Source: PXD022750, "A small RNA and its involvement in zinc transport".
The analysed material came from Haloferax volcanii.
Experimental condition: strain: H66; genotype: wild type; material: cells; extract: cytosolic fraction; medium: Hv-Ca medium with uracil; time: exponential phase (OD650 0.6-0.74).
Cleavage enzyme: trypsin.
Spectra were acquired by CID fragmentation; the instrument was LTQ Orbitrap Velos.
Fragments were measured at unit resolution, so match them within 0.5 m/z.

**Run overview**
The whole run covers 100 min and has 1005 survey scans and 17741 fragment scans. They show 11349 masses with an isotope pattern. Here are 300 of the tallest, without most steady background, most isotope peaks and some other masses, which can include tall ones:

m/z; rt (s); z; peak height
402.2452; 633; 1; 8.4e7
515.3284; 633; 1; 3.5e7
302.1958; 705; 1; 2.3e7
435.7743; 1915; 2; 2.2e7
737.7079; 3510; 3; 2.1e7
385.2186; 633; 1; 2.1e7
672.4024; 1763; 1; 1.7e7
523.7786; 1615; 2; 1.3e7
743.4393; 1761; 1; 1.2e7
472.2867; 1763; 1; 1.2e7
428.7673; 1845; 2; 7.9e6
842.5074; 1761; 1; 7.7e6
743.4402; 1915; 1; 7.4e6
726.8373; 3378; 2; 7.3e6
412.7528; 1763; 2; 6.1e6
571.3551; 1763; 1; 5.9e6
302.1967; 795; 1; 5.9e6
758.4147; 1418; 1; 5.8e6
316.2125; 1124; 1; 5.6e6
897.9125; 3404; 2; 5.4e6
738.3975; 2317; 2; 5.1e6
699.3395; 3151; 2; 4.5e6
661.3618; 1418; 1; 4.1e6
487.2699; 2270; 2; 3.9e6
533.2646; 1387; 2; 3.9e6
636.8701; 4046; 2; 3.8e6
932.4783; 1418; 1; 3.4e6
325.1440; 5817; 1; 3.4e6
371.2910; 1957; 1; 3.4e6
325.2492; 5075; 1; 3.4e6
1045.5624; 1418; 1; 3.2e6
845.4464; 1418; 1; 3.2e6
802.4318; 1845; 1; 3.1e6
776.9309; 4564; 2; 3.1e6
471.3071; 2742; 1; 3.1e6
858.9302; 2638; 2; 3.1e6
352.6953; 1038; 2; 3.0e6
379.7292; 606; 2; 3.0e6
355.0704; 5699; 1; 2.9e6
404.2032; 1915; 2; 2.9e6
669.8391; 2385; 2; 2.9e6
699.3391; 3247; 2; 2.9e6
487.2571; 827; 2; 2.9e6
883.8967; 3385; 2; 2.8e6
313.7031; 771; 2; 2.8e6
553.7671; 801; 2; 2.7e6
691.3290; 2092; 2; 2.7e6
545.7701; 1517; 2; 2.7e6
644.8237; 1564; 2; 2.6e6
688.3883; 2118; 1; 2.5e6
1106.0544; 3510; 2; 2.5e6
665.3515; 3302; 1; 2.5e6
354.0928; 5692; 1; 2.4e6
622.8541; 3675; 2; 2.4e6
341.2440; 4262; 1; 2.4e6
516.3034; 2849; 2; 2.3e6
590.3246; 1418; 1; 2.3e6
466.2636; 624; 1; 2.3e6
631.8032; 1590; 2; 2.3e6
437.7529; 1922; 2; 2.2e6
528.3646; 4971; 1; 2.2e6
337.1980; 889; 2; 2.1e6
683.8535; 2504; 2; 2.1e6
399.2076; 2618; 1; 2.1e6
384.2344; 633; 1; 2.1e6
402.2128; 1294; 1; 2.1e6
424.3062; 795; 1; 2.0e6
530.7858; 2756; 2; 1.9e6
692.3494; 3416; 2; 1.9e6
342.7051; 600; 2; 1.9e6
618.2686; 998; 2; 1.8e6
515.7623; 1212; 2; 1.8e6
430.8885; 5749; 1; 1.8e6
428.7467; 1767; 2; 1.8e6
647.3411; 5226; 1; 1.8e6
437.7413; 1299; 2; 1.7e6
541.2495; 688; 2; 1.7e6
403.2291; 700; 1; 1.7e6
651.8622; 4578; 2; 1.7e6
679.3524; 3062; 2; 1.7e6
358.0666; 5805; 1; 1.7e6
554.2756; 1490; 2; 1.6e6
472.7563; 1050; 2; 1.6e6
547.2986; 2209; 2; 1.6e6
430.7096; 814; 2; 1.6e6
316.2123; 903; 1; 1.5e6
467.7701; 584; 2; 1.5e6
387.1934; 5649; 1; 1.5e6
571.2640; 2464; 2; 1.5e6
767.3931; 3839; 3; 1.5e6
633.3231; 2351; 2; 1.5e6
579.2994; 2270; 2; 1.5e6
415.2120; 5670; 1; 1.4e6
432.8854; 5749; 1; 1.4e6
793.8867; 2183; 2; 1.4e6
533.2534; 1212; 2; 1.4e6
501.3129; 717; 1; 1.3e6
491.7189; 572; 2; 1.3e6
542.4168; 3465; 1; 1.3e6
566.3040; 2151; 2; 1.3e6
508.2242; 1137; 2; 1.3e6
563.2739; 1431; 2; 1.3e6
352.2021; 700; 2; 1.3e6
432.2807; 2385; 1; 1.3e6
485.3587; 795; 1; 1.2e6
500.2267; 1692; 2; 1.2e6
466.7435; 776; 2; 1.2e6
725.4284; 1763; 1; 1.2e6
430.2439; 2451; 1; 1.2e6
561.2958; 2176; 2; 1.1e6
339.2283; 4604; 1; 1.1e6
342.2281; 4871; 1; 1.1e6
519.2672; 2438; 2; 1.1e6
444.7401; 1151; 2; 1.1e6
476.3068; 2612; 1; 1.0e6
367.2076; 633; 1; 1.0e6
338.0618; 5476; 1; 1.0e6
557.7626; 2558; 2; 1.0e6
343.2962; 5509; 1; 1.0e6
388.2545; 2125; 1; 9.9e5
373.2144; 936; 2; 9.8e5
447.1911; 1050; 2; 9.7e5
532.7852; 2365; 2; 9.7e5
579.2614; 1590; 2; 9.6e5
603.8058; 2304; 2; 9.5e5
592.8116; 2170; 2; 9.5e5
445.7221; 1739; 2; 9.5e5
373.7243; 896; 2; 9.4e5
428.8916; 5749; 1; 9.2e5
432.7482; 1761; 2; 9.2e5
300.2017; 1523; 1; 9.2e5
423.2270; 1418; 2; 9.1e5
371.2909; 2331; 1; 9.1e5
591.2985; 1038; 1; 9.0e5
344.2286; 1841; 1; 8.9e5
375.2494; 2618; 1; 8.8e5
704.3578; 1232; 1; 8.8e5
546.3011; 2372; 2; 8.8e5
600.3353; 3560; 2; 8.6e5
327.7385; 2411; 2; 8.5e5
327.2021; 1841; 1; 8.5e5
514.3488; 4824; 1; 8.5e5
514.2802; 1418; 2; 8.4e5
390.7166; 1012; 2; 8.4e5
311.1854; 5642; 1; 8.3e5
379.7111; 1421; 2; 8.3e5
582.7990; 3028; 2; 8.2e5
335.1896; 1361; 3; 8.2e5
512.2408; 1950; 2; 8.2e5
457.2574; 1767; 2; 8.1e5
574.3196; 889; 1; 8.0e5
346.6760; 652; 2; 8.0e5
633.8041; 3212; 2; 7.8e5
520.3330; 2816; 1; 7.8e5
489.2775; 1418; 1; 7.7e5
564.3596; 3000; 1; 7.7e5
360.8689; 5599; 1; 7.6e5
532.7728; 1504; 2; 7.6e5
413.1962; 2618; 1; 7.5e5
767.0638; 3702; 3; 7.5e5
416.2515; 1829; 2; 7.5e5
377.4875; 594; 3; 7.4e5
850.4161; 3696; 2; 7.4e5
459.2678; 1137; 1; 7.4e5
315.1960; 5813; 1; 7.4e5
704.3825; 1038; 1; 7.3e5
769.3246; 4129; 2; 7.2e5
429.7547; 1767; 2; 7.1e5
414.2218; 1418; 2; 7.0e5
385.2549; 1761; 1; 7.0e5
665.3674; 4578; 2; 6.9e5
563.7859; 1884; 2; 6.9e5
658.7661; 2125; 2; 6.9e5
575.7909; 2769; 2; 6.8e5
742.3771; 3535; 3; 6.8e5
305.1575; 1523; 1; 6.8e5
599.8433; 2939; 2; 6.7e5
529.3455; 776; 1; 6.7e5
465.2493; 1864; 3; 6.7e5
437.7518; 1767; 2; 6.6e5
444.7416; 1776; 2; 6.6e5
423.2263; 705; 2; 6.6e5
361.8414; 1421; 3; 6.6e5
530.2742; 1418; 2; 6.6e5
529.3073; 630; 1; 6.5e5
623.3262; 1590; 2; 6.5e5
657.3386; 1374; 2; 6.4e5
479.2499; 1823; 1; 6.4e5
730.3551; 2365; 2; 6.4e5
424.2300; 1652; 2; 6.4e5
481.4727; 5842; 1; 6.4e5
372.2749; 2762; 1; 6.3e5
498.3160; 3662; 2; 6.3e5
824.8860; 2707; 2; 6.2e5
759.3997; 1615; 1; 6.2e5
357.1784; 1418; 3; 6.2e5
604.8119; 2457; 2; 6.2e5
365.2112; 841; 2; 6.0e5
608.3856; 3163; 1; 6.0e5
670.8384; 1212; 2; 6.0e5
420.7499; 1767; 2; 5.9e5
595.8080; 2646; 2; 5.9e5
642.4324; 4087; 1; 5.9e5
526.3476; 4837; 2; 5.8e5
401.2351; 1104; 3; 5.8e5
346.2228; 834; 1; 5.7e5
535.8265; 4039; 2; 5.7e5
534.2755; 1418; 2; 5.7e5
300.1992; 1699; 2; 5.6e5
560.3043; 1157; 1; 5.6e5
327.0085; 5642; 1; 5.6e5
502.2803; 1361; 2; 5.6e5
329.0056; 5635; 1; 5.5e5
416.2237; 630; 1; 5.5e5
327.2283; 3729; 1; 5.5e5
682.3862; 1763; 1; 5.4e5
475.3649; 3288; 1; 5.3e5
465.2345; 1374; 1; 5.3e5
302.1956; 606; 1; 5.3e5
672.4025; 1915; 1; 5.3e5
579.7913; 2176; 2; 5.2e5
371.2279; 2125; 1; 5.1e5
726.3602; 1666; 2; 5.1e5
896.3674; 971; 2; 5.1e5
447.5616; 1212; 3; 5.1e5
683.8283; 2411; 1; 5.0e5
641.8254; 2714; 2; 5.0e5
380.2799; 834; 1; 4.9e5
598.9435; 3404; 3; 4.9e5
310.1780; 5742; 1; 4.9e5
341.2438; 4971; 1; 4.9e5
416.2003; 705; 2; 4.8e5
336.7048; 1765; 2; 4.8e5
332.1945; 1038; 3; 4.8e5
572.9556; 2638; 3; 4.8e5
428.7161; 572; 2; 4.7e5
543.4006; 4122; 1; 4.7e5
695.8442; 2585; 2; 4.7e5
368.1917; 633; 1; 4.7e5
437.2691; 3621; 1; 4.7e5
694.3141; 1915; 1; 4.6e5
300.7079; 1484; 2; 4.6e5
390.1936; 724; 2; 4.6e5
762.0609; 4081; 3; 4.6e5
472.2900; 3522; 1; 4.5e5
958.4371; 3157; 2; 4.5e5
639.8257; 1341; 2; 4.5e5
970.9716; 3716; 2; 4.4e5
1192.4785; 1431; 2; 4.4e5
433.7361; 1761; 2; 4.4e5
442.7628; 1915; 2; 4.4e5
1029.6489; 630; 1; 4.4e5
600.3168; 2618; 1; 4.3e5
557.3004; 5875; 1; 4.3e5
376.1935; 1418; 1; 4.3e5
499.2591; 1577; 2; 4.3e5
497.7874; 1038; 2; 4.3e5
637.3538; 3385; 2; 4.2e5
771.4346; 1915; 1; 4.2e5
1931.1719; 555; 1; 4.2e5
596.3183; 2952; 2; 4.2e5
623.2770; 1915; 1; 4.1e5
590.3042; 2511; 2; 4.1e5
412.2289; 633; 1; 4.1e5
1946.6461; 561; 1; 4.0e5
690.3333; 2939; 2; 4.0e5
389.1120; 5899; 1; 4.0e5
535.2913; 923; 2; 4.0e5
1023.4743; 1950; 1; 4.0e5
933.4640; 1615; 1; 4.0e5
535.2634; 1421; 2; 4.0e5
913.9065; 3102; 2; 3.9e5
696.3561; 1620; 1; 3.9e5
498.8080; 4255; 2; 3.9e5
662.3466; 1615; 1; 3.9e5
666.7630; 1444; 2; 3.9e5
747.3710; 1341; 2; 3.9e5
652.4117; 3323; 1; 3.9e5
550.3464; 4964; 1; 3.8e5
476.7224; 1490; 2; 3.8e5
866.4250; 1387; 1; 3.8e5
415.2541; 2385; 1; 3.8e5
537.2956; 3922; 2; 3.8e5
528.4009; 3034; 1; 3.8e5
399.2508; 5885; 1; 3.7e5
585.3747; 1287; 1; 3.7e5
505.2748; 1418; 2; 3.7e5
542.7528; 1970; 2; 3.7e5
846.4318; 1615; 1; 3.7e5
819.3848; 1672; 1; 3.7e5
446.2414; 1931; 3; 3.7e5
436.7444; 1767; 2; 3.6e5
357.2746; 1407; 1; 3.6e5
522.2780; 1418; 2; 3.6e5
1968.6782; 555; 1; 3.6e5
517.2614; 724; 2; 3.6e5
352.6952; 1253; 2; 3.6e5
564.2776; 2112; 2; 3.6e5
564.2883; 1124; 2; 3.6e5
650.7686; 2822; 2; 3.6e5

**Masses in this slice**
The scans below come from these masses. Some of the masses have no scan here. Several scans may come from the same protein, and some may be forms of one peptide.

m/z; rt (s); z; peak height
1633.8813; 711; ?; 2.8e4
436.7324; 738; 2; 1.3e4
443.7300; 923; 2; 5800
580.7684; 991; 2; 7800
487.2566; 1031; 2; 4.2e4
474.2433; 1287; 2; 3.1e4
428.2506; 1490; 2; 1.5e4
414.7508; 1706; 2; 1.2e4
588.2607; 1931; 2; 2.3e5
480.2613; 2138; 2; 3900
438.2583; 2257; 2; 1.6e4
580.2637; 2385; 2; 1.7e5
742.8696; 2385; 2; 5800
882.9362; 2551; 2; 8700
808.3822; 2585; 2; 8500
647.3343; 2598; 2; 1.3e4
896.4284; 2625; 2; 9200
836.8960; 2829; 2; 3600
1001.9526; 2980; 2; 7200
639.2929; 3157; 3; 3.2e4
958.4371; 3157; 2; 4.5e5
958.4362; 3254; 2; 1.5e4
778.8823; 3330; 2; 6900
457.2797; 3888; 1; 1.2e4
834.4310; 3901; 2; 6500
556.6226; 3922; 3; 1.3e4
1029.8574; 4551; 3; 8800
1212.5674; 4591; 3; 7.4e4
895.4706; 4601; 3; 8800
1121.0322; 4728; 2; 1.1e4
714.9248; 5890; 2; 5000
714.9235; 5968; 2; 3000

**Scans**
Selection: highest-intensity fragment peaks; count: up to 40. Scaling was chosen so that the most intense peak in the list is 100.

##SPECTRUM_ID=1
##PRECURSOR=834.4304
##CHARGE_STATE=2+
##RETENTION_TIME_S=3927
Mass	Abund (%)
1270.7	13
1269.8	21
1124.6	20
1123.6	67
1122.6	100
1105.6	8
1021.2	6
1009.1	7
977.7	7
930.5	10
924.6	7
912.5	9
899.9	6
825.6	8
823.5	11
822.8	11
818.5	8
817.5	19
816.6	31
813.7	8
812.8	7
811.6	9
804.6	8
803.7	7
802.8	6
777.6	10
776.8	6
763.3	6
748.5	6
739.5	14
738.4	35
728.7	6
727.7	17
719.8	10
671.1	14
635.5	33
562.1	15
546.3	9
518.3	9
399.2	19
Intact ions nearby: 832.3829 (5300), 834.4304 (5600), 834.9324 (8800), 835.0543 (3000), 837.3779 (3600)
Candidate: DVLAFPTWPHETVR
ID confidence: confident
Close rivals: nothing close
Source protein: Cytochrome bc complex cytochrome b subunit (FQA18_17560, A0A558G192)
Peak labels: y9 at 1122.6; y9 isotope at 1123.6; y6 at 738.4; y10^2+ at 635.5; y10 at 1269.8; b4 at 399.2; y12^2+ at 727.7; y9^2+ at 562.1; y11^2+ at 671.1; y6 isotope at 739.5; y10 isotope at 1270.7; b8 at 930.5; b8-18 at 912.5; b5 at 546.3; a5 at 518.3; y9-17 at 1105.6; p-18^2+ at 825.6; y7 at 924.6

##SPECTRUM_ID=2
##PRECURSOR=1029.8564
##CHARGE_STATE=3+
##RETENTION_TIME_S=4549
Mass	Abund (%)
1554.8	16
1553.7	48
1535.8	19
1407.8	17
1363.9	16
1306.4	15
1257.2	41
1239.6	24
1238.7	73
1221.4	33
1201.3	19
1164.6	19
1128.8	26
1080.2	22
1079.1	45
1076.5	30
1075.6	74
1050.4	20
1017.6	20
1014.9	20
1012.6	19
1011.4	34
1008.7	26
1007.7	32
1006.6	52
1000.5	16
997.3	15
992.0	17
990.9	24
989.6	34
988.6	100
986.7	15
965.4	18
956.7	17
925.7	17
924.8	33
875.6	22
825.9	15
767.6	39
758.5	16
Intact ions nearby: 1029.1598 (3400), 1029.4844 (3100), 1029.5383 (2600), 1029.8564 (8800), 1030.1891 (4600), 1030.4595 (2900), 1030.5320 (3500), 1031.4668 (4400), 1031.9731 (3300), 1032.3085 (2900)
Candidate: ELLDIDAEM[+15.9949]HQLEPVVYSPTFIQGAVR at M+1
ID confidence: possible
Close rivals: nothing close
Source protein: AAA family ATPase (FQA18_00705, A0A558GFI9), if the peptide is right
Peak labels: y9 at 988.6; y10 at 1075.6; y11 at 1238.7; b17^2+ at 1006.6; b13 at 1553.7; y14^2+ at 767.6; y9 isotope at 989.6; b16^2+ at 924.8; y10 isotope at 1076.5; y11 isotope at 1239.6; b15^2+ at 875.6; b18^2+ at 1050.4; b13-18 at 1535.8; y14-18^2+ at 758.5; b13 isotope at 1554.8; y26^3+ at 986.7; b14^2+ at 825.9

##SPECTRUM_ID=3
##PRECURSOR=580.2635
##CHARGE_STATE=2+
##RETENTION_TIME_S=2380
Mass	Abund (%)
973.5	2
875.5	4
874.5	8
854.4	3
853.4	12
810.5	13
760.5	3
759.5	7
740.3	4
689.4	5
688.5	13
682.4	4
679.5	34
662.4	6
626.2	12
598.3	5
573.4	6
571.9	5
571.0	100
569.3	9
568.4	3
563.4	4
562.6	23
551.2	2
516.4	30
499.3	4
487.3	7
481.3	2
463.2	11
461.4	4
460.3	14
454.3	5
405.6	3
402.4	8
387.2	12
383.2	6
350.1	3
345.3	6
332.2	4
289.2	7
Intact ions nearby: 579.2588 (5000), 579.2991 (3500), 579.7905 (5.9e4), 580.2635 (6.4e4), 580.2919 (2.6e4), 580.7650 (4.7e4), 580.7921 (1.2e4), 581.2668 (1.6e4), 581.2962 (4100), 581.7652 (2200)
Candidate: EGYMYNLNR
ID confidence: confident
Close rivals: nothing close
Source protein: Cytochrome bc complex cytochrome b subunit (FQA18_17560, A0A558G192)
Peak labels: p-18^2+ at 571.0; y5 at 679.5; y4 at 516.4; y6 at 810.5; b7-18 at 853.4; b5-18 at 626.2; b4-18 at 463.2; y3 at 402.4; y2 at 289.2; y7^2+ at 487.3; y5-17 at 662.4; y4-17 at 499.3; b3-18 at 332.2; b6-18 at 740.3; b3 at 350.1; y7 at 973.5; b4 at 481.3

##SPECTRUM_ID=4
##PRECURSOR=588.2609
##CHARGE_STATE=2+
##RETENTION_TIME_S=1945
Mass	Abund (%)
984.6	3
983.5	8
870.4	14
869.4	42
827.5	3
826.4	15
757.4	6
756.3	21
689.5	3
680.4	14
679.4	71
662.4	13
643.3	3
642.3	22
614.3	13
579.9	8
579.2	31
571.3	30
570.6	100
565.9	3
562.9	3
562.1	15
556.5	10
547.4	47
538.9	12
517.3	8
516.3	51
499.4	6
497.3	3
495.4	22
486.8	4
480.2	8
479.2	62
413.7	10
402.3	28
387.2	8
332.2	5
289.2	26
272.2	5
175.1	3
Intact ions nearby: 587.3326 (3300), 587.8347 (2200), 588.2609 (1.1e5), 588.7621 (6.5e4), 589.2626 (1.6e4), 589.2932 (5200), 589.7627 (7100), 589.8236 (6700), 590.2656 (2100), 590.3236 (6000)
Compared with scan 3, the neutral mass is about 15.99 Da heavier. Shared peaks include that scan's y2, y3, y4 and y5. Shifted by that mass, divided by the ion's charge: scan 3's b4 to 497.3, y6 to 826.4, y7^2+ to 495.4.
Candidate: EGYM[+15.9949]YNLNR
ID confidence: confident
Close rivals: nothing close
Source protein: Cytochrome bc complex cytochrome b subunit (FQA18_17560, A0A558G192)
Peak labels: y5 at 679.4; b4-18 at 479.2; y4 at 516.3; b7-18 at 869.4; p-18^2+ at 579.2; y3 at 402.3; y2 at 289.2; y7^2+ at 495.4; b5-18 at 642.3; b6-18 at 756.3; y6 at 826.4; y5 isotope at 680.4; y5-17 at 662.4; y6^2+ at 413.7; y4 isotope at 517.3; b8-18 at 983.5; y4-17 at 499.4; b3-18 at 332.2; y2-17 at 272.2; b4 at 497.3; y1 at 175.1; y6 isotope at 827.5

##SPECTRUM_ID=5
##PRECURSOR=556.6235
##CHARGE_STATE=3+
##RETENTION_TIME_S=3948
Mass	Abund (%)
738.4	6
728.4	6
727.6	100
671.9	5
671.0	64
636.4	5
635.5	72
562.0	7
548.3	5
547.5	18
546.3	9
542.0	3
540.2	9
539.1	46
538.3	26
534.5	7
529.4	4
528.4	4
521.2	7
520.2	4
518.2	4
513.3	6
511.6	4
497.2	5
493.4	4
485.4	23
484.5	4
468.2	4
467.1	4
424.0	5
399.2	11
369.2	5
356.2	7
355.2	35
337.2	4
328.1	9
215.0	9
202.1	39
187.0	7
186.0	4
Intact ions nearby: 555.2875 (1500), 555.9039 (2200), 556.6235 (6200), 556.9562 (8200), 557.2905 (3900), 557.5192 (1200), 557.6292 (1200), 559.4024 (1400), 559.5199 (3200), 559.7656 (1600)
Same neutral mass as scan 1, at another charge and at about the same time. The peaks in common include that scan's b4, b5, y6, y9^2+, y10^2+, y11^2+ and y12^2+.
Candidate: DVLAFPTWPHETVR
ID confidence: probable
Close rivals: nothing close
Source protein: Cytochrome bc complex cytochrome b subunit (FQA18_17560, A0A558G192)
Peak labels: y12^2+ at 727.6; y10^2+ at 635.5; y11^2+ at 671.0; y12^3+ at 485.4; b4 at 399.2; b2 at 215.0; b5 at 546.3; b3 at 328.1; y9^2+ at 562.0; a2 at 187.0; y6 at 738.4; y8^2+ at 513.3; b5-18 at 528.4

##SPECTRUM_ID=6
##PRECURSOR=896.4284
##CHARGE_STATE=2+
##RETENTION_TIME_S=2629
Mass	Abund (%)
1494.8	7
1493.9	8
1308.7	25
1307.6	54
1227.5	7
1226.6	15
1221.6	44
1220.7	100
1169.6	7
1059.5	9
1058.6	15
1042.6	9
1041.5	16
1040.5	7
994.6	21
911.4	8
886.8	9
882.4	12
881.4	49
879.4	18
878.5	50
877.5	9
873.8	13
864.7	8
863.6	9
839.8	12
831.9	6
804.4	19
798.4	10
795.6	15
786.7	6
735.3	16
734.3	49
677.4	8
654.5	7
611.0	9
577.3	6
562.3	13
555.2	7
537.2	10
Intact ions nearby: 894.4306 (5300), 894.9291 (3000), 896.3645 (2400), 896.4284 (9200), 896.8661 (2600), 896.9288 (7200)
Candidate: IANGESPELFGDGTQTR
ID confidence: confident
Close rivals: nothing close
Source protein: NAD-dependent epimerase/dehydratase family protein (JK351_11940, A0A8T5C4A5)
Peak labels: y11 at 1220.7; y12 at 1307.6; y7 at 734.3; y8 at 881.4; y11 isotope at 1221.6; y12 isotope at 1308.7; y9 at 994.6; y15^2+ at 804.4; y7 isotope at 735.3; b10-17 at 1041.5; y15-18^2+ at 795.6; b10 at 1058.6; y5 at 562.3; y16^2+ at 839.8; y8 isotope at 882.4; b8 at 798.4; b10 isotope at 1059.5; b10-17 isotope at 1042.6; y11^2+ at 611.0; y6 at 677.4; b9 at 911.4; y12^2+ at 654.5; b10-18 at 1040.5; b6-17 at 555.2

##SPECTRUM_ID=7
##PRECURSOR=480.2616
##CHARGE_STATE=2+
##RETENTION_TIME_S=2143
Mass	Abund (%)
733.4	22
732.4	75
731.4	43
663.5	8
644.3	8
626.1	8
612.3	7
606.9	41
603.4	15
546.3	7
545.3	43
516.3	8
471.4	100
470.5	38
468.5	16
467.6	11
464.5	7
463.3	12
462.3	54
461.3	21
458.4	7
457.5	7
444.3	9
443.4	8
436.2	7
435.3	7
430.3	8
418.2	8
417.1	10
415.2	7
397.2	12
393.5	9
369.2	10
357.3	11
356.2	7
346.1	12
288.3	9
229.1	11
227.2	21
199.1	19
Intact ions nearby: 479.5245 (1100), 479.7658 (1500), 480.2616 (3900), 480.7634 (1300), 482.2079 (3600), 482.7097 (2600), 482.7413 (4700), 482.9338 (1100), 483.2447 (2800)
Candidate: LDSVDAALR
ID confidence: confident
Close rivals: nothing close
Source protein: DNA-binding protein (G3A49_06450, A0A6C0UY04)
Peak labels: p-18^2+ at 471.4; y7 at 731.4; y5 at 545.3; b4-18 at 397.2; b2 at 229.1; y2 at 288.3; y6 or a7 at 644.3; y4 at 430.3; b4 at 415.2; y5 isotope at 546.3

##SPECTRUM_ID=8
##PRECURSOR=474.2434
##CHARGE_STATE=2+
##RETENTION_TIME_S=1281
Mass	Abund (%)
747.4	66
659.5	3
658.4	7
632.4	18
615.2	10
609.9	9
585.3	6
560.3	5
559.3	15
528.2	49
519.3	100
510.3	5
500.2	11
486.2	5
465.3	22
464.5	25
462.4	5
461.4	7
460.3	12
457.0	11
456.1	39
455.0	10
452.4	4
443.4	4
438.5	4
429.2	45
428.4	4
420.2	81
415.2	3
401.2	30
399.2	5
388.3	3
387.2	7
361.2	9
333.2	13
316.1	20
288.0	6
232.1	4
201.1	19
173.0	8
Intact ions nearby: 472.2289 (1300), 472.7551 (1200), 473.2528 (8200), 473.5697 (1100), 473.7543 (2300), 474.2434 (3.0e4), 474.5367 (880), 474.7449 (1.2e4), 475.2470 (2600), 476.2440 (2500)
Candidate: AEDIVSTGR
ID confidence: confident
Close rivals: nothing close
Source protein: AAA family ATPase (FQA18_00705, A0A558GFI9)
Peak labels: y5 at 519.3; y4 at 420.2; y7 at 747.4; b5 at 528.2; b4 at 429.2; a4 at 401.2; b3 at 316.1; b2 at 201.1; y6 at 632.4; y3 at 333.2; a5 at 500.2; b6 at 615.2; a2 at 173.0; b5-18 at 510.3; y2 at 232.1

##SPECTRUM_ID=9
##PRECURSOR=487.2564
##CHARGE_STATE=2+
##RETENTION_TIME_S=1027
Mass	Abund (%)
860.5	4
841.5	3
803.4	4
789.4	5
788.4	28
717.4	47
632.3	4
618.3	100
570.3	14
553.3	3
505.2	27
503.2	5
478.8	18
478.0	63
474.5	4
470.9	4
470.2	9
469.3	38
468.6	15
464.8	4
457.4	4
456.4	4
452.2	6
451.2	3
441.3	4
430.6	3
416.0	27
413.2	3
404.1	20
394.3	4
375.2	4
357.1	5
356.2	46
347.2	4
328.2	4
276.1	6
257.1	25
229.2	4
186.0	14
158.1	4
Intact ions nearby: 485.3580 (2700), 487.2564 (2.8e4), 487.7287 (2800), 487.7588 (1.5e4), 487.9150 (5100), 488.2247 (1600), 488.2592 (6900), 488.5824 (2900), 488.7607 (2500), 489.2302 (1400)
Candidate: NAAVITGGDR
ID confidence: confident
Close rivals: nothing close
Source protein: AAA family ATPase (FQA18_00705, A0A558GFI9)
Peak labels: y6 at 618.3; p-18^2+ at 478.0; y7 at 717.4; b4 at 356.2; b5 at 469.3; y8 at 788.4; y5 at 505.2; b3 at 257.1; y4 at 404.1; b6 at 570.3; b2 at 186.0; b5 isotope at 470.2; b5-17 at 452.2; y8 isotope at 789.4; b4 isotope at 357.1; y3 at 347.2; a5 at 441.3; a4 at 328.2; a3 at 229.2; y9-18 at 841.5; b6-17 at 553.3; b5-18 at 451.2

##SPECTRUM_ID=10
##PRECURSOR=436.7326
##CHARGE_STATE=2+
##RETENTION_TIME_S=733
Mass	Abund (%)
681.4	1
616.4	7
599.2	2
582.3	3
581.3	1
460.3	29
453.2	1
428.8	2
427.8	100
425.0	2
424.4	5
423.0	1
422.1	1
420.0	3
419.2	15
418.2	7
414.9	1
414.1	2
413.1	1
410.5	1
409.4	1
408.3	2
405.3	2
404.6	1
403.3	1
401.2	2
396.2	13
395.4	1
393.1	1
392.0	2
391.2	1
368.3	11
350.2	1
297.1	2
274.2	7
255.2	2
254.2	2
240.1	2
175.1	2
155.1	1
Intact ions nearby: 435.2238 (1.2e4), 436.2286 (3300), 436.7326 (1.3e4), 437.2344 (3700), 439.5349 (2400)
Candidate: QQGVGEVR
ID confidence: probable
Close rivals: nothing close
Source protein: Recombinase RecA (FQA18_13205, A0A558G8W9)
Peak labels: p-18^2+ at 427.8; y4 at 460.3; b4-17 at 396.2; y6 at 616.4; y2 at 274.2; b6-17 at 582.3; b3-17 at 297.1; b2-17 at 240.1

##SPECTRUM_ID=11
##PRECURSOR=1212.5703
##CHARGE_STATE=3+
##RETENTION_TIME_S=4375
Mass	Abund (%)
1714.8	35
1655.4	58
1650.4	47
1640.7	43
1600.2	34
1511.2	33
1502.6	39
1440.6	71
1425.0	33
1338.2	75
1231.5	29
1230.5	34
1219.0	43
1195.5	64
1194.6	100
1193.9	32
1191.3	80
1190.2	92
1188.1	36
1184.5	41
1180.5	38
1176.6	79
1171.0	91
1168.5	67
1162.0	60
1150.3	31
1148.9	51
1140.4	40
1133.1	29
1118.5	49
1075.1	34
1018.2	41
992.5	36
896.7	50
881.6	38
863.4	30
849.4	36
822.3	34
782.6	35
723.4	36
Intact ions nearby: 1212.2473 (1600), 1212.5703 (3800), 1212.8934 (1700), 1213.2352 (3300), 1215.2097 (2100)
Candidate: no confident match

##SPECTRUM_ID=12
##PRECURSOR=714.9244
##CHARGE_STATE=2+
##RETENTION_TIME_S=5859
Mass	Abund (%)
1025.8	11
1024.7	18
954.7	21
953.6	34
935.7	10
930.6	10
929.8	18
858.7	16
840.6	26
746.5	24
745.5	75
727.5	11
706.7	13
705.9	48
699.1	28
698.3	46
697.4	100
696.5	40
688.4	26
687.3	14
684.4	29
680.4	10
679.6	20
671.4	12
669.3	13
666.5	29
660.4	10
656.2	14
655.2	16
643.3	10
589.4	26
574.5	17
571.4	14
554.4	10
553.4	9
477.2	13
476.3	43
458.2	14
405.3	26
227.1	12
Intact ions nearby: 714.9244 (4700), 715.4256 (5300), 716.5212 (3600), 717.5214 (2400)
Candidate: TAITLALGVLATER
ID confidence: confident
Close rivals: nothing close
Source protein: AAA family ATPase (FQA18_00705, A0A558GFI9)
Peak labels: y7 at 745.5; p-18^2+ at 705.9; y4 at 476.3; b10 at 953.6; b7-18 at 666.5; b7 at 684.4; y5 at 589.4; y6 at 688.4; b9 at 840.6; y3 at 405.3; y7 isotope at 746.5; b10 isotope at 954.7; b11 at 1024.7; y8 at 858.7; b6 at 571.4; y4 isotope at 477.2; y6-17 at 671.4; b11 isotope at 1025.8; b10-18 at 935.7; b6-18 at 553.4

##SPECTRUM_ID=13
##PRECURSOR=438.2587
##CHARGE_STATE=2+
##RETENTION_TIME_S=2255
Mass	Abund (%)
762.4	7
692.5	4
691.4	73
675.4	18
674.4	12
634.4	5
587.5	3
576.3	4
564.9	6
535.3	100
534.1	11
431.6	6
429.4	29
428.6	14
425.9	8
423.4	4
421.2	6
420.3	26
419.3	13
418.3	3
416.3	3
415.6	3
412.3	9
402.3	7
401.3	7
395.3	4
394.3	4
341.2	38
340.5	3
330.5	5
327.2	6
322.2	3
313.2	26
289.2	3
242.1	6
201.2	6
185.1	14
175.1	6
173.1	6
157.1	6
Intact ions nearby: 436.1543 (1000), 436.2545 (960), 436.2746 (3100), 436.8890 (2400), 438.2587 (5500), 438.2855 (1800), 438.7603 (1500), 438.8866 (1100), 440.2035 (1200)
Candidate: LAGVVFNR
ID confidence: confident
Close rivals: nothing close
Source protein: AAA family ATPase (FQA18_00705, A0A558GFI9)
Peak labels: y4 at 535.3; y6 at 691.4; b4 at 341.2; p-18^2+ at 429.4; a4 at 313.2; b2 at 185.1; y3-17 at 419.3; y6-17 at 674.4; a5 at 412.3; y7 at 762.4; b3 at 242.1; y1 at 175.1; y5 at 634.4; y6 isotope at 692.5; y2 at 289.2; b6 at 587.5; y3-18 at 418.3

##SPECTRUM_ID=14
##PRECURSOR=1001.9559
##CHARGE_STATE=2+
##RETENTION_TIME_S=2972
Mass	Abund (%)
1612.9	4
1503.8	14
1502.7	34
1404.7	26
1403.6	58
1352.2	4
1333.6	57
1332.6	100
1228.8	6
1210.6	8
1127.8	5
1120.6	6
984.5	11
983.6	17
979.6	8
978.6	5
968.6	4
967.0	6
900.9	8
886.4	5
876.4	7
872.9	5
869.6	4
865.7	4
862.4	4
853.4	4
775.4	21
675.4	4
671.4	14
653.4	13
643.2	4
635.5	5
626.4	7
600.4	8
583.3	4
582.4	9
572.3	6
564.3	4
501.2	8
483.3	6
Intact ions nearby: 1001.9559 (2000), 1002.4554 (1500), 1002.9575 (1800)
Candidate: SDGAGIVAPDDETPTWSER
ID confidence: probable
Close rivals: nothing close
Source protein: Cytochrome bc complex cytochrome b subunit (FQA18_17560, A0A558G192)
Peak labels: y11 at 1332.6; y12 at 1403.6; y11 isotope at 1333.6; y13 at 1502.7; y12 isotope at 1404.7; y6 at 775.4; b8 at 671.4; y13 isotope at 1503.8; b8-18 at 653.4; b7-18 at 582.4; b7 at 600.4; b6 at 501.2; b13-18 at 1210.6; y17^2+ at 900.9; y7 at 876.4; y9 at 1120.6; b6-18 at 483.3; a7 at 572.3; b16 at 1612.9

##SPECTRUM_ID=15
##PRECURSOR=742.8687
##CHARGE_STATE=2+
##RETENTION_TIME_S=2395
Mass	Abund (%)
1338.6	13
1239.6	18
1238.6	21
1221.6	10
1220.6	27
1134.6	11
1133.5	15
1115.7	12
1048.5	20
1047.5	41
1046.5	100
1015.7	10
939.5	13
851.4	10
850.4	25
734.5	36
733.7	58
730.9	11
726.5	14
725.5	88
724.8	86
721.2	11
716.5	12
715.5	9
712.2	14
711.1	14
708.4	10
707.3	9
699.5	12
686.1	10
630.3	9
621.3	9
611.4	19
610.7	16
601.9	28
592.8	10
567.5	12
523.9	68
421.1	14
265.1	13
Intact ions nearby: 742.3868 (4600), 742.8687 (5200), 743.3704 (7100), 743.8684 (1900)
Candidate: YTSSPVDM[+15.9949]TGIGIK
ID confidence: probable
Close rivals: nothing close
Source protein: Recombinase RecA (FQA18_13205, A0A558G8W9)
Peak labels: y10 at 1046.5; y10^2+ at 523.9; p-18^2+ at 733.7; y10 isotope at 1047.5; y12-18^2+ at 601.9; y12 at 1220.6; y8 at 850.4; y11 at 1133.5; b4-18 at 421.1; b2 at 265.1; b13 at 1338.6; y11^2+ at 567.5; y11 isotope at 1134.6; y8 isotope at 851.4; y12 isotope at 1221.6

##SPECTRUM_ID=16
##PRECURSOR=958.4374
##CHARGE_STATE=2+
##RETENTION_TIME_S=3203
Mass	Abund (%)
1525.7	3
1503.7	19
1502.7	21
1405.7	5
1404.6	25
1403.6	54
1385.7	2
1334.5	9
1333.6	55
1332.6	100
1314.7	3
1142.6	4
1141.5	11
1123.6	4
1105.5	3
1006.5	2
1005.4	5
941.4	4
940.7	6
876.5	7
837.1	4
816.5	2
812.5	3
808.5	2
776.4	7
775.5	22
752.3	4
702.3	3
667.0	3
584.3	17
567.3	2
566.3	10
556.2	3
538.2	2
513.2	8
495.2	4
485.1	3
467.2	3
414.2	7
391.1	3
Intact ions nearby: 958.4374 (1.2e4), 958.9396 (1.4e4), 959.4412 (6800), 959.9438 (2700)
Against scan 14, this peptide measures about 87.04 Da lighter. The peaks in common include that scan's y6, y7, y11, y12 and y13. Shifted by that mass: scan 14's b6 to 414.2 (b5 here), b7 to 513.2 (b6 here), b8 to 584.3 (b7 here), b16 to 1525.7 (b15 here).
Candidate: DGAGIVAPDDETPTWSER
ID confidence: confident
Close rivals: nothing close
Source protein: Cytochrome bc complex cytochrome b subunit (FQA18_17560, A0A558G192)
Peak labels: y11 at 1332.6; y11 isotope at 1333.6; y12 at 1403.6; y12 isotope at 1404.6; y6 at 775.5; y13 at 1502.7; y13 isotope at 1503.7; b7 at 584.3; b12 at 1141.5; b7-18 at 566.3; b6 at 513.2; y6 isotope at 776.4; y7 at 876.5; b5 at 414.2; y8 at 1005.4; b6-18 at 495.2; b12-18 at 1123.6; y15^2+ at 837.1; b12 isotope at 1142.6; y12^2+ at 702.3; y11^2+ at 667.0; a6 at 485.1; a7 at 556.2; y3 at 391.1; b15 at 1525.7; y8 isotope at 1006.5; y12-18 at 1385.7; y14^2+ at 808.5; b7-18 isotope at 567.3

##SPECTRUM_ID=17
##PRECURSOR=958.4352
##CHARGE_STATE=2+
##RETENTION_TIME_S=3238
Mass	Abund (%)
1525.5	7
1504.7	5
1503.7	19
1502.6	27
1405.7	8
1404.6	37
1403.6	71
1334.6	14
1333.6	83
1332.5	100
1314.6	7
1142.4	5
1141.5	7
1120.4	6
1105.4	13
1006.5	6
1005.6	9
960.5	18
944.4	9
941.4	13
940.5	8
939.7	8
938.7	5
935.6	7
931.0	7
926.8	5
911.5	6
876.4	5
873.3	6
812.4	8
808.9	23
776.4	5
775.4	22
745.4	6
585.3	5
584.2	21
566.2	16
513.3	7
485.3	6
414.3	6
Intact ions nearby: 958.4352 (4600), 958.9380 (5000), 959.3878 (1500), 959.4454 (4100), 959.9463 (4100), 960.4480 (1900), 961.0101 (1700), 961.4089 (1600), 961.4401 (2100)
Same precursor as scan 16. Shared peaks include scan 16's b12, b15, y6, y7, y8, y11, y12 and y13.
Candidate: DGAGIVAPDDETPTWSER
ID confidence: probable
Close rivals: nothing close
Source protein: Cytochrome bc complex cytochrome b subunit (FQA18_17560, A0A558G192)
Peak labels: y11 at 1332.5; y11 isotope at 1333.6; y12 at 1403.6; y12 isotope at 1404.6; y13 at 1502.6; y6 at 775.4; b7 at 584.2; y13 isotope at 1503.7; b7-18 at 566.2; y8 at 1005.6; b15 at 1525.5; b6 at 513.3; y11-18 at 1314.6; b12 at 1141.5; y8 isotope at 1006.5; b10 at 911.5; b5 at 414.3; a6 at 485.3; y9 at 1120.4; y6 isotope at 776.4; y7 at 876.4; b7 isotope at 585.3; b12 isotope at 1142.4

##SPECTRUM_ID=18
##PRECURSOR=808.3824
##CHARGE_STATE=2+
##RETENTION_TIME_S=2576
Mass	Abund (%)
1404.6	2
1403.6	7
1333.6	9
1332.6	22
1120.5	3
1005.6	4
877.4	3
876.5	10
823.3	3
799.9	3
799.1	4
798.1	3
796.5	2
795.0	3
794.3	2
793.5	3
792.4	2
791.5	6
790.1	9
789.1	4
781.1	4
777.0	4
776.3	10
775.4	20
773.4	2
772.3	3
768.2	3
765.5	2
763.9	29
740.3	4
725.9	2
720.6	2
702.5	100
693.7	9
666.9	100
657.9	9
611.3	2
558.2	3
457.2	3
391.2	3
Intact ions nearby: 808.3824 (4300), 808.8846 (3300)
Compared with scan 17, this peptide measures about 300.11 Da lighter. Recurring here: that scan's y6, y7, y8, y9, y11 and y12. Moved by the same mass: that scan's b10 to 611.3 (b6 here).
Candidate: IVAPDDETPTWSER
ID confidence: confident
Close rivals: nothing close
Source protein: Cytochrome bc complex cytochrome b subunit (FQA18_17560, A0A558G192)
Peak labels: y11^2+ at 666.9; y12^2+ at 702.5; y11 at 1332.6; y6 at 775.4; y6 isotope at 776.3; y7 at 876.5; y11-18^2+ at 657.9; y11 isotope at 1333.6; y12 at 1403.6; y8 at 1005.6; b7 at 740.3; y3 at 391.2; y9 at 1120.5; y7 isotope at 877.4; b8-18 at 823.3; y12 isotope at 1404.6; b6 at 611.3

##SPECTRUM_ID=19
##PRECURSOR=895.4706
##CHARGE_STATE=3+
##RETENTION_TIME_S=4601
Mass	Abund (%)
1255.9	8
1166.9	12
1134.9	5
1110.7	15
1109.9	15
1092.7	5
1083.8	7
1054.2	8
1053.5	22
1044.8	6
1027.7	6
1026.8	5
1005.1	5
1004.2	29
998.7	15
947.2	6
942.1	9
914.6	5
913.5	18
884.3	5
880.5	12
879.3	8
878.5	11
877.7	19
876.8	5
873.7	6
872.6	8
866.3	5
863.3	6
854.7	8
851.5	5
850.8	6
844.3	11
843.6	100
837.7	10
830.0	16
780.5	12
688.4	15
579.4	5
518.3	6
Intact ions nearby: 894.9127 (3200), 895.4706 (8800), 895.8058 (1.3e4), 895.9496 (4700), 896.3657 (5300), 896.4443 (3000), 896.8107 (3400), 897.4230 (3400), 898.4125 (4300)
Candidate: GVPVLLVN[+0.9840]GDTLSVTDRAEDIVSTGR
ID confidence: unlikely
Close rivals: nothing close
Source protein: AAA family ATPase (FQA18_00705, A0A558GFI9), if the peptide is right
Peak labels: y24^3+ at 843.6; y19^2+ at 1004.2; y20^2+ at 1053.5; y21^2+ at 1109.9; y22^2+ at 1166.9; b21^2+ at 1083.8; y16-18^2+ at 851.5; b6 at 579.4

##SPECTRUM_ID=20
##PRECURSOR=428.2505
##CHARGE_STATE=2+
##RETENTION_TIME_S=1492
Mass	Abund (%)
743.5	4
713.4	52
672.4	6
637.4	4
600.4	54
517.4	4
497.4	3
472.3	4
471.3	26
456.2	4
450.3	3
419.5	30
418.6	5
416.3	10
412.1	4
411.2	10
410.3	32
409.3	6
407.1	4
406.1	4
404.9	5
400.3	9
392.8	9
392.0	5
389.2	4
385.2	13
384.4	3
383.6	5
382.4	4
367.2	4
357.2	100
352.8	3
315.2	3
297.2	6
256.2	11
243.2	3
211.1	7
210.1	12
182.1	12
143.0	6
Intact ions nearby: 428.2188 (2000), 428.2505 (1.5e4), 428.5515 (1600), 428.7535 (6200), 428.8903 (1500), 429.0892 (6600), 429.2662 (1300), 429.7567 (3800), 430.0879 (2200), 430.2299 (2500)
Candidate: AALEAPGVK
ID confidence: confident
Close rivals: nothing close
Source protein: AAA family ATPase (FQA18_00705, A0A558GFI9)
Peak labels: y7^2+ at 357.2; y6 at 600.4; y7 at 713.4; p-18^2+ at 419.5; y5 at 471.3; b4 at 385.2; b3 at 256.2; y4 at 400.3; y8^2+ at 392.8; b2 at 143.0; y5 isotope at 472.3; b5 at 456.2; b4-18 at 367.2

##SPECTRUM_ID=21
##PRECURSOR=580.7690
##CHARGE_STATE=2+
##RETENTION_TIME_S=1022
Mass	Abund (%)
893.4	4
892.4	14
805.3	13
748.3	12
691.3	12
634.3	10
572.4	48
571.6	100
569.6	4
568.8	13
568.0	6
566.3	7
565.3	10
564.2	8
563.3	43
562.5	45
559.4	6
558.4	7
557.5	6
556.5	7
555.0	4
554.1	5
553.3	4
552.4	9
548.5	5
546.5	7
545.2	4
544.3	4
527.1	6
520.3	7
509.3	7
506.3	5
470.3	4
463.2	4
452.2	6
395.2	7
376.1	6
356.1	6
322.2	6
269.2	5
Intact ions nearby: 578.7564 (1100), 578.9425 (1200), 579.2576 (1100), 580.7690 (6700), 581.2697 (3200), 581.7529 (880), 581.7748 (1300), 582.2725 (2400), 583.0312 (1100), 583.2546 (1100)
Candidate: unassigned

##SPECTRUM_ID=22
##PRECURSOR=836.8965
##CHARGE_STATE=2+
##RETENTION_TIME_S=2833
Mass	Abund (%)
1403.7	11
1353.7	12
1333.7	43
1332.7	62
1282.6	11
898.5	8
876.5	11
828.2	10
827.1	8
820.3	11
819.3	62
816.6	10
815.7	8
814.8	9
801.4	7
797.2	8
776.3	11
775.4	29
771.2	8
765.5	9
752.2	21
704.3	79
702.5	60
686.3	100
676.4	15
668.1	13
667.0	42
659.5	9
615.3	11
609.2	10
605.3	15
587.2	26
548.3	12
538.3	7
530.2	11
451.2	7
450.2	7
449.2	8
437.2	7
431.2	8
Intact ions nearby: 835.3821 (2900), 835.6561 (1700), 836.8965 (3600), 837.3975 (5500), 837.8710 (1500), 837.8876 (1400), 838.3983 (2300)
Against scan 18, the neutral mass is about 57.03 Da heavier. Shared peaks include scan 18's y6, y7, y11, y11^2+, y12 and y12^2+. Shifted by that mass: that scan's b7 to 797.2 (b8 here).
Candidate: GIVAPDDETPTWSER
ID confidence: confident
Close rivals: nothing close
Source protein: Cytochrome bc complex cytochrome b subunit (FQA18_17560, A0A558G192)
Peak labels: y11 at 1332.7; y12^2+ at 702.5; y11 isotope at 1333.7; y11^2+ at 667.0; y6 at 775.4; y13^2+ at 752.2; y12 at 1403.7; y7 at 876.5; b12 at 1282.6; y6 isotope at 776.3; p-18^2+ at 828.2; b9 at 898.5; b8 at 797.2

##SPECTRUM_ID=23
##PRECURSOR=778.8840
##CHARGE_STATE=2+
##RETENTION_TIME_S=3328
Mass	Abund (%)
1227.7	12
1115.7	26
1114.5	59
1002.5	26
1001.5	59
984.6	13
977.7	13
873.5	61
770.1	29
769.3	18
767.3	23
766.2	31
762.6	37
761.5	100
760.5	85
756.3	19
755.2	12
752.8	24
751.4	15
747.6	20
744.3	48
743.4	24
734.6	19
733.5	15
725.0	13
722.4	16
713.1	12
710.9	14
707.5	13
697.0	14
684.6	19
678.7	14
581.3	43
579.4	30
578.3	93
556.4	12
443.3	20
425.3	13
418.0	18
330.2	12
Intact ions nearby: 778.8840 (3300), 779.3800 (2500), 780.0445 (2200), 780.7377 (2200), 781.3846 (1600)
Candidate: LSEILQEYYQDR
ID confidence: confident
Close rivals: nothing close
Source protein: Recombinase RecA (FQA18_13205, A0A558G8W9)
Peak labels: y6 at 873.5; y8 at 1114.5; y7 at 1001.5; y5 at 744.3; y4 at 581.3; p-18^2+ at 770.1; y7 isotope at 1002.5; y8 isotope at 1115.7; b4 at 443.3; y11^2+ at 722.4; b4-18 at 425.3; b3 at 330.2; y9 at 1227.7; b5 at 556.4

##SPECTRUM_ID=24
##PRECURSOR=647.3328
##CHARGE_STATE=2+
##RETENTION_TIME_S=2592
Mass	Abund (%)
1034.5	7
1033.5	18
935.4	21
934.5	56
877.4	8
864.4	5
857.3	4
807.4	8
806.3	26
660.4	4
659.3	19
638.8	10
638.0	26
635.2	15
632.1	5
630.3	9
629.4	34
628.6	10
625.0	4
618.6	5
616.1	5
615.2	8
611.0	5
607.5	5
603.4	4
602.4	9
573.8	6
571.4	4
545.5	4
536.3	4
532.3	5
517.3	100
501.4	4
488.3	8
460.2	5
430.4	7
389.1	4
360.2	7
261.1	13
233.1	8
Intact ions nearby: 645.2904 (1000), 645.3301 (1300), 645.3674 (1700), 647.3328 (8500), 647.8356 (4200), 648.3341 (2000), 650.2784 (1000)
Candidate: FLVGAM[+15.9949]GGDAALR
ID confidence: confident
Close rivals: nothing close
Source protein: AAA family ATPase (FQA18_00705, A0A558GFI9)
Peak labels: y11^2+ at 517.3; y10 at 934.5; y8 at 806.3; b10 at 935.4; y7 at 659.3; y11 at 1033.5; b6 at 635.2; b2 at 261.1; y6 at 602.4; b5 at 488.3; a2 at 233.1; y8 isotope at 807.4; y9 at 877.4; y4 at 430.4; b3 at 360.2; y11 isotope at 1034.5; y12^2+ at 573.8; a5 at 460.2; b9 at 864.4; y7 isotope at 660.4; y5 at 545.5; y6 isotope at 603.4

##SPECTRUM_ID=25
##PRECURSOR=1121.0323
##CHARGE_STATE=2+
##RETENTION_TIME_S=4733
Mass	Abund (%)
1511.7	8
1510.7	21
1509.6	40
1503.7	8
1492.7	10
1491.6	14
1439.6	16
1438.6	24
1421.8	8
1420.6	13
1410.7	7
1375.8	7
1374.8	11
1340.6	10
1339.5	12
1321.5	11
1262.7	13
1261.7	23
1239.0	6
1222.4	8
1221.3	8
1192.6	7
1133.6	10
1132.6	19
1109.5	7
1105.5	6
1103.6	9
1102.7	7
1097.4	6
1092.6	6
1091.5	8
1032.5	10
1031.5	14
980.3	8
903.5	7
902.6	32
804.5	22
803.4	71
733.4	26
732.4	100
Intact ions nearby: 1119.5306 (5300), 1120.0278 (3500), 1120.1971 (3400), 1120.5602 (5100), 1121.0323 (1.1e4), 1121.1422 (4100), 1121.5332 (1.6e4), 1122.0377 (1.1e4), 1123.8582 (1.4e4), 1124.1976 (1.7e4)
Candidate: VSDSAYDELETEVAPFLEAR
ID confidence: probable
Close rivals: nothing close
Source protein: AAA family ATPase (FQA18_00705, A0A558GFI9)
Peak labels: y6 at 732.4; y7 at 803.4; b14 at 1509.6; y8 at 902.6; y6 isotope at 733.4; b13 at 1438.6; y11 at 1261.7; y7 isotope at 804.5; b14 isotope at 1510.7; y10 at 1132.6; b13 isotope at 1439.6; y9 at 1031.5; b14-18 at 1491.6; y11 isotope at 1262.7; b13-18 at 1420.6; b12 at 1339.5; y12 at 1374.8; b12-18 at 1321.5; y10 isotope at 1133.6; b12 isotope at 1340.6; b14-18 isotope at 1492.7; y9 isotope at 1032.5; y13 at 1503.7; b10-18 at 1091.5; b9 at 980.3; y8 isotope at 903.5; a13 at 1410.7; y12 isotope at 1375.8; b11-18 at 1192.6; b10 at 1109.5; b10-18 isotope at 1092.6

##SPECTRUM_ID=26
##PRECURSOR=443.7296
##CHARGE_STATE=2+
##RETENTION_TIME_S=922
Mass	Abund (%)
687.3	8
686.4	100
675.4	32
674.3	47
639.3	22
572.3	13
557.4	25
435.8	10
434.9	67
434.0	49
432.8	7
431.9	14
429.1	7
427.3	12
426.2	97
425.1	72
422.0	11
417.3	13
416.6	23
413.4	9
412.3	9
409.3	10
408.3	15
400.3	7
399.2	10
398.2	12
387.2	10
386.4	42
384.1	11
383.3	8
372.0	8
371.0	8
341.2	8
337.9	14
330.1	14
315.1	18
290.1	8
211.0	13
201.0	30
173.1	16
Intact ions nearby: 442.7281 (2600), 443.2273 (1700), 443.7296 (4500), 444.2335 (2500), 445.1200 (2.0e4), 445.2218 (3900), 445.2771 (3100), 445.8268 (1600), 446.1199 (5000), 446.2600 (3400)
Candidate: AEELEPAK
ID confidence: confident
Close rivals: nothing close
Source protein: TetR family transcriptional regulator (FQA18_00240, A0A6C0UXJ5)
Peak labels: y6 at 686.4; p-18^2+ at 434.9; b2 at 201.0; y5 at 557.4; y3 at 315.1; a2 at 173.1; y7^2+ at 408.3; b3 at 330.1; b5 at 572.3; y6 isotope at 687.3

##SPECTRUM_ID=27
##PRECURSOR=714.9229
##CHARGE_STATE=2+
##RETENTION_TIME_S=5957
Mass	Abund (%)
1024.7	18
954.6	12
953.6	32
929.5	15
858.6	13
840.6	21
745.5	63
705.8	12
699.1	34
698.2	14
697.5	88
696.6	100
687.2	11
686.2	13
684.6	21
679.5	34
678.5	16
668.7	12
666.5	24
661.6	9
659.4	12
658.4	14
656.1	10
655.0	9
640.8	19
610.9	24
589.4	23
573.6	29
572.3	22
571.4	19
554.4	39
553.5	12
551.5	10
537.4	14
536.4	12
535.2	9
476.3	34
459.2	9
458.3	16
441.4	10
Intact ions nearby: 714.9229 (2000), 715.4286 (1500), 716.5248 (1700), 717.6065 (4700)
The same precursor as scan 12, but 2 min later. Shared peaks include scan 12's b7, b9, b10, b11, y4, y5, y7 and y8.
Candidate: TAITLALGVLATER
ID confidence: confident
Close rivals: nothing close
Source protein: AAA family ATPase (FQA18_00705, A0A558GFI9)
Peak labels: y7 at 745.5; y4 at 476.3; b10 at 953.6; b7-18 at 666.5; y5 at 589.4; y5-17 or y11^2+ at 572.3; b7 at 684.6; b9 at 840.6; b6 at 571.4; b11 at 1024.7; y4-18 at 458.3; y9 at 929.5; y8 at 858.6; b6-18 at 553.5; b10 isotope at 954.6

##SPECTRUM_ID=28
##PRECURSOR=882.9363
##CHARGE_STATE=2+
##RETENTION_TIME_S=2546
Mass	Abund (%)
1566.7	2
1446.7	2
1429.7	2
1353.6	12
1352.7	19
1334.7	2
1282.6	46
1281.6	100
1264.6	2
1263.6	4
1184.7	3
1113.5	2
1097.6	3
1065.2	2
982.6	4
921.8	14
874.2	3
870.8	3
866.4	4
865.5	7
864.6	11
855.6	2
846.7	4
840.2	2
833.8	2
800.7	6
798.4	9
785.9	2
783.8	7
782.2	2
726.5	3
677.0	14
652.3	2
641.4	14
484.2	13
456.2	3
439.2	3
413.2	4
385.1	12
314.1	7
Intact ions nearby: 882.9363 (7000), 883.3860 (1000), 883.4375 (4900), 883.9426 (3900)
Candidate: VVDVAPSDSNEYGLTAK
ID confidence: confident
Close rivals: nothing close
Source protein: DNA-binding protein (G3A49_06450, A0A6C0UY04)
Peak labels: y12 at 1281.6; y12 isotope at 1282.6; y13 at 1352.7; y12^2+ at 641.4; y13^2+ at 677.0; b5 at 484.2; a4 at 385.1; y13 isotope at 1353.6; b3 at 314.1; y12-18 at 1263.6; b4 at 413.2; y9 at 982.6; a5 at 456.2; y11 at 1184.7; y10 at 1097.6; p-18^2+ at 874.2; y14^2+ at 726.5; b14 at 1446.7; y15 at 1566.7; y16^2+ at 833.8; y6 at 652.3; b11 at 1113.5; b14-17 at 1429.7; y13-18 at 1334.7

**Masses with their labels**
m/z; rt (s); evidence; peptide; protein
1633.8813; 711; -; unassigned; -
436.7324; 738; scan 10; QQGVGEVR; Recombinase RecA (A0A558G8W9)
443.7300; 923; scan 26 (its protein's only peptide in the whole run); AEELEPAK; TetR family transcriptional regulator (A0A6C0UXJ5) (rests on one peptide)
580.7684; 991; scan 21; unassigned; -
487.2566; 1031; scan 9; NAAVITGGDR; AAA family ATPase (A0A558GFI9)
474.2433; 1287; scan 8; AEDIVSTGR; AAA family ATPase (A0A558GFI9)
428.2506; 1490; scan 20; AALEAPGVK; AAA family ATPase (A0A558GFI9)
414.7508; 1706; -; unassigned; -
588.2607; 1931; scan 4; EGYM[+15.9949]YNLNR; Cytochrome bc complex cytochrome b subunit (A0A558G192)
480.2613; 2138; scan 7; LDSVDAALR; DNA-binding protein (A0A6C0UY04)
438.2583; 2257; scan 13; LAGVVFNR; AAA family ATPase (A0A558GFI9)
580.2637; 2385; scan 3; EGYMYNLNR; Cytochrome bc complex cytochrome b subunit (A0A558G192)
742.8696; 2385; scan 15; YTSSPVDM[+15.9949]TGIGIK; Recombinase RecA (A0A558G8W9)
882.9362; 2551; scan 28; VVDVAPSDSNEYGLTAK; DNA-binding protein (A0A6C0UY04)
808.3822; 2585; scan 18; IVAPDDETPTWSER; Cytochrome bc complex cytochrome b subunit (A0A558G192)
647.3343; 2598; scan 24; FLVGAM[+15.9949]GGDAALR; AAA family ATPase (A0A558GFI9)
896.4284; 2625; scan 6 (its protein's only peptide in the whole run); IANGESPELFGDGTQTR; NAD-dependent epimerase/dehydratase family protein (A0A8T5C4A5) (rests on one peptide)
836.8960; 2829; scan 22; GIVAPDDETPTWSER; Cytochrome bc complex cytochrome b subunit (A0A558G192)
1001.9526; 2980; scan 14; SDGAGIVAPDDETPTWSER; Cytochrome bc complex cytochrome b subunit (A0A558G192)
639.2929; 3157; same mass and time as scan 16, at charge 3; DGAGIVAPDDETPTWSER; Cytochrome bc complex cytochrome b subunit (A0A558G192)
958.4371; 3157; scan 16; DGAGIVAPDDETPTWSER; Cytochrome bc complex cytochrome b subunit (A0A558G192)
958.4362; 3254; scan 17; DGAGIVAPDDETPTWSER; Cytochrome bc complex cytochrome b subunit (A0A558G192)
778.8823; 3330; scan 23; LSEILQEYYQDR; Recombinase RecA (A0A558G8W9)
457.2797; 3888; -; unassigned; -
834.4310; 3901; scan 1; DVLAFPTWPHETVR; Cytochrome bc complex cytochrome b subunit (A0A558G192)
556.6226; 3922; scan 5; DVLAFPTWPHETVR; Cytochrome bc complex cytochrome b subunit (A0A558G192)
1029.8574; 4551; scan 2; ELLDIDAEM[+15.9949]HQLEPVVYSPTFIQGAVR at M+1 (uncertain); AAA family ATPase (A0A558GFI9), if the peptide is right
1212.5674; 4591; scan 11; unassigned; -
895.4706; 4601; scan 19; GVPVLLVN[+0.9840]GDTLSVTDRAEDIVSTGR (only a guess); AAA family ATPase (A0A558GFI9), if the peptide is right
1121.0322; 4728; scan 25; VSDSAYDELETEVAPFLEAR; AAA family ATPase (A0A558GFI9)
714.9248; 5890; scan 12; TAITLALGVLATER; AAA family ATPase (A0A558GFI9)
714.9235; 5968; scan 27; TAITLALGVLATER; AAA family ATPase (A0A558GFI9)

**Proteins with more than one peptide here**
- Scans 1, 3, 4, 5, 14, 16, 17, 18 and 22: 6 peptides of Cytochrome bc complex cytochrome b subunit (FQA18_17560, A0A558G192). These scans cover residues 13-31, 66-79 and 237-245 of its 254 residues.
- Scans 7 and 28: 2 peptides of DNA-binding protein (G3A49_06450, A0A6C0UY04). These scans cover residues 52-60 and 142-158 of its 217 residues.
- Scans 8, 9, 12, 13, 20, 24, 25 and 27: 7 peptides of AAA family ATPase (FQA18_00705, A0A558GFI9). These scans cover residues 16-29, 168-195, 238-250, 257-266, 272-280 and 319-327 of its 378 residues. Scans 2 and 19 may belong here too.
- Scans 10, 15 and 23: 3 peptides of Recombinase RecA (FQA18_13205, A0A558G8W9). These scans cover residues 82-89 and 96-121 of its 203 residues.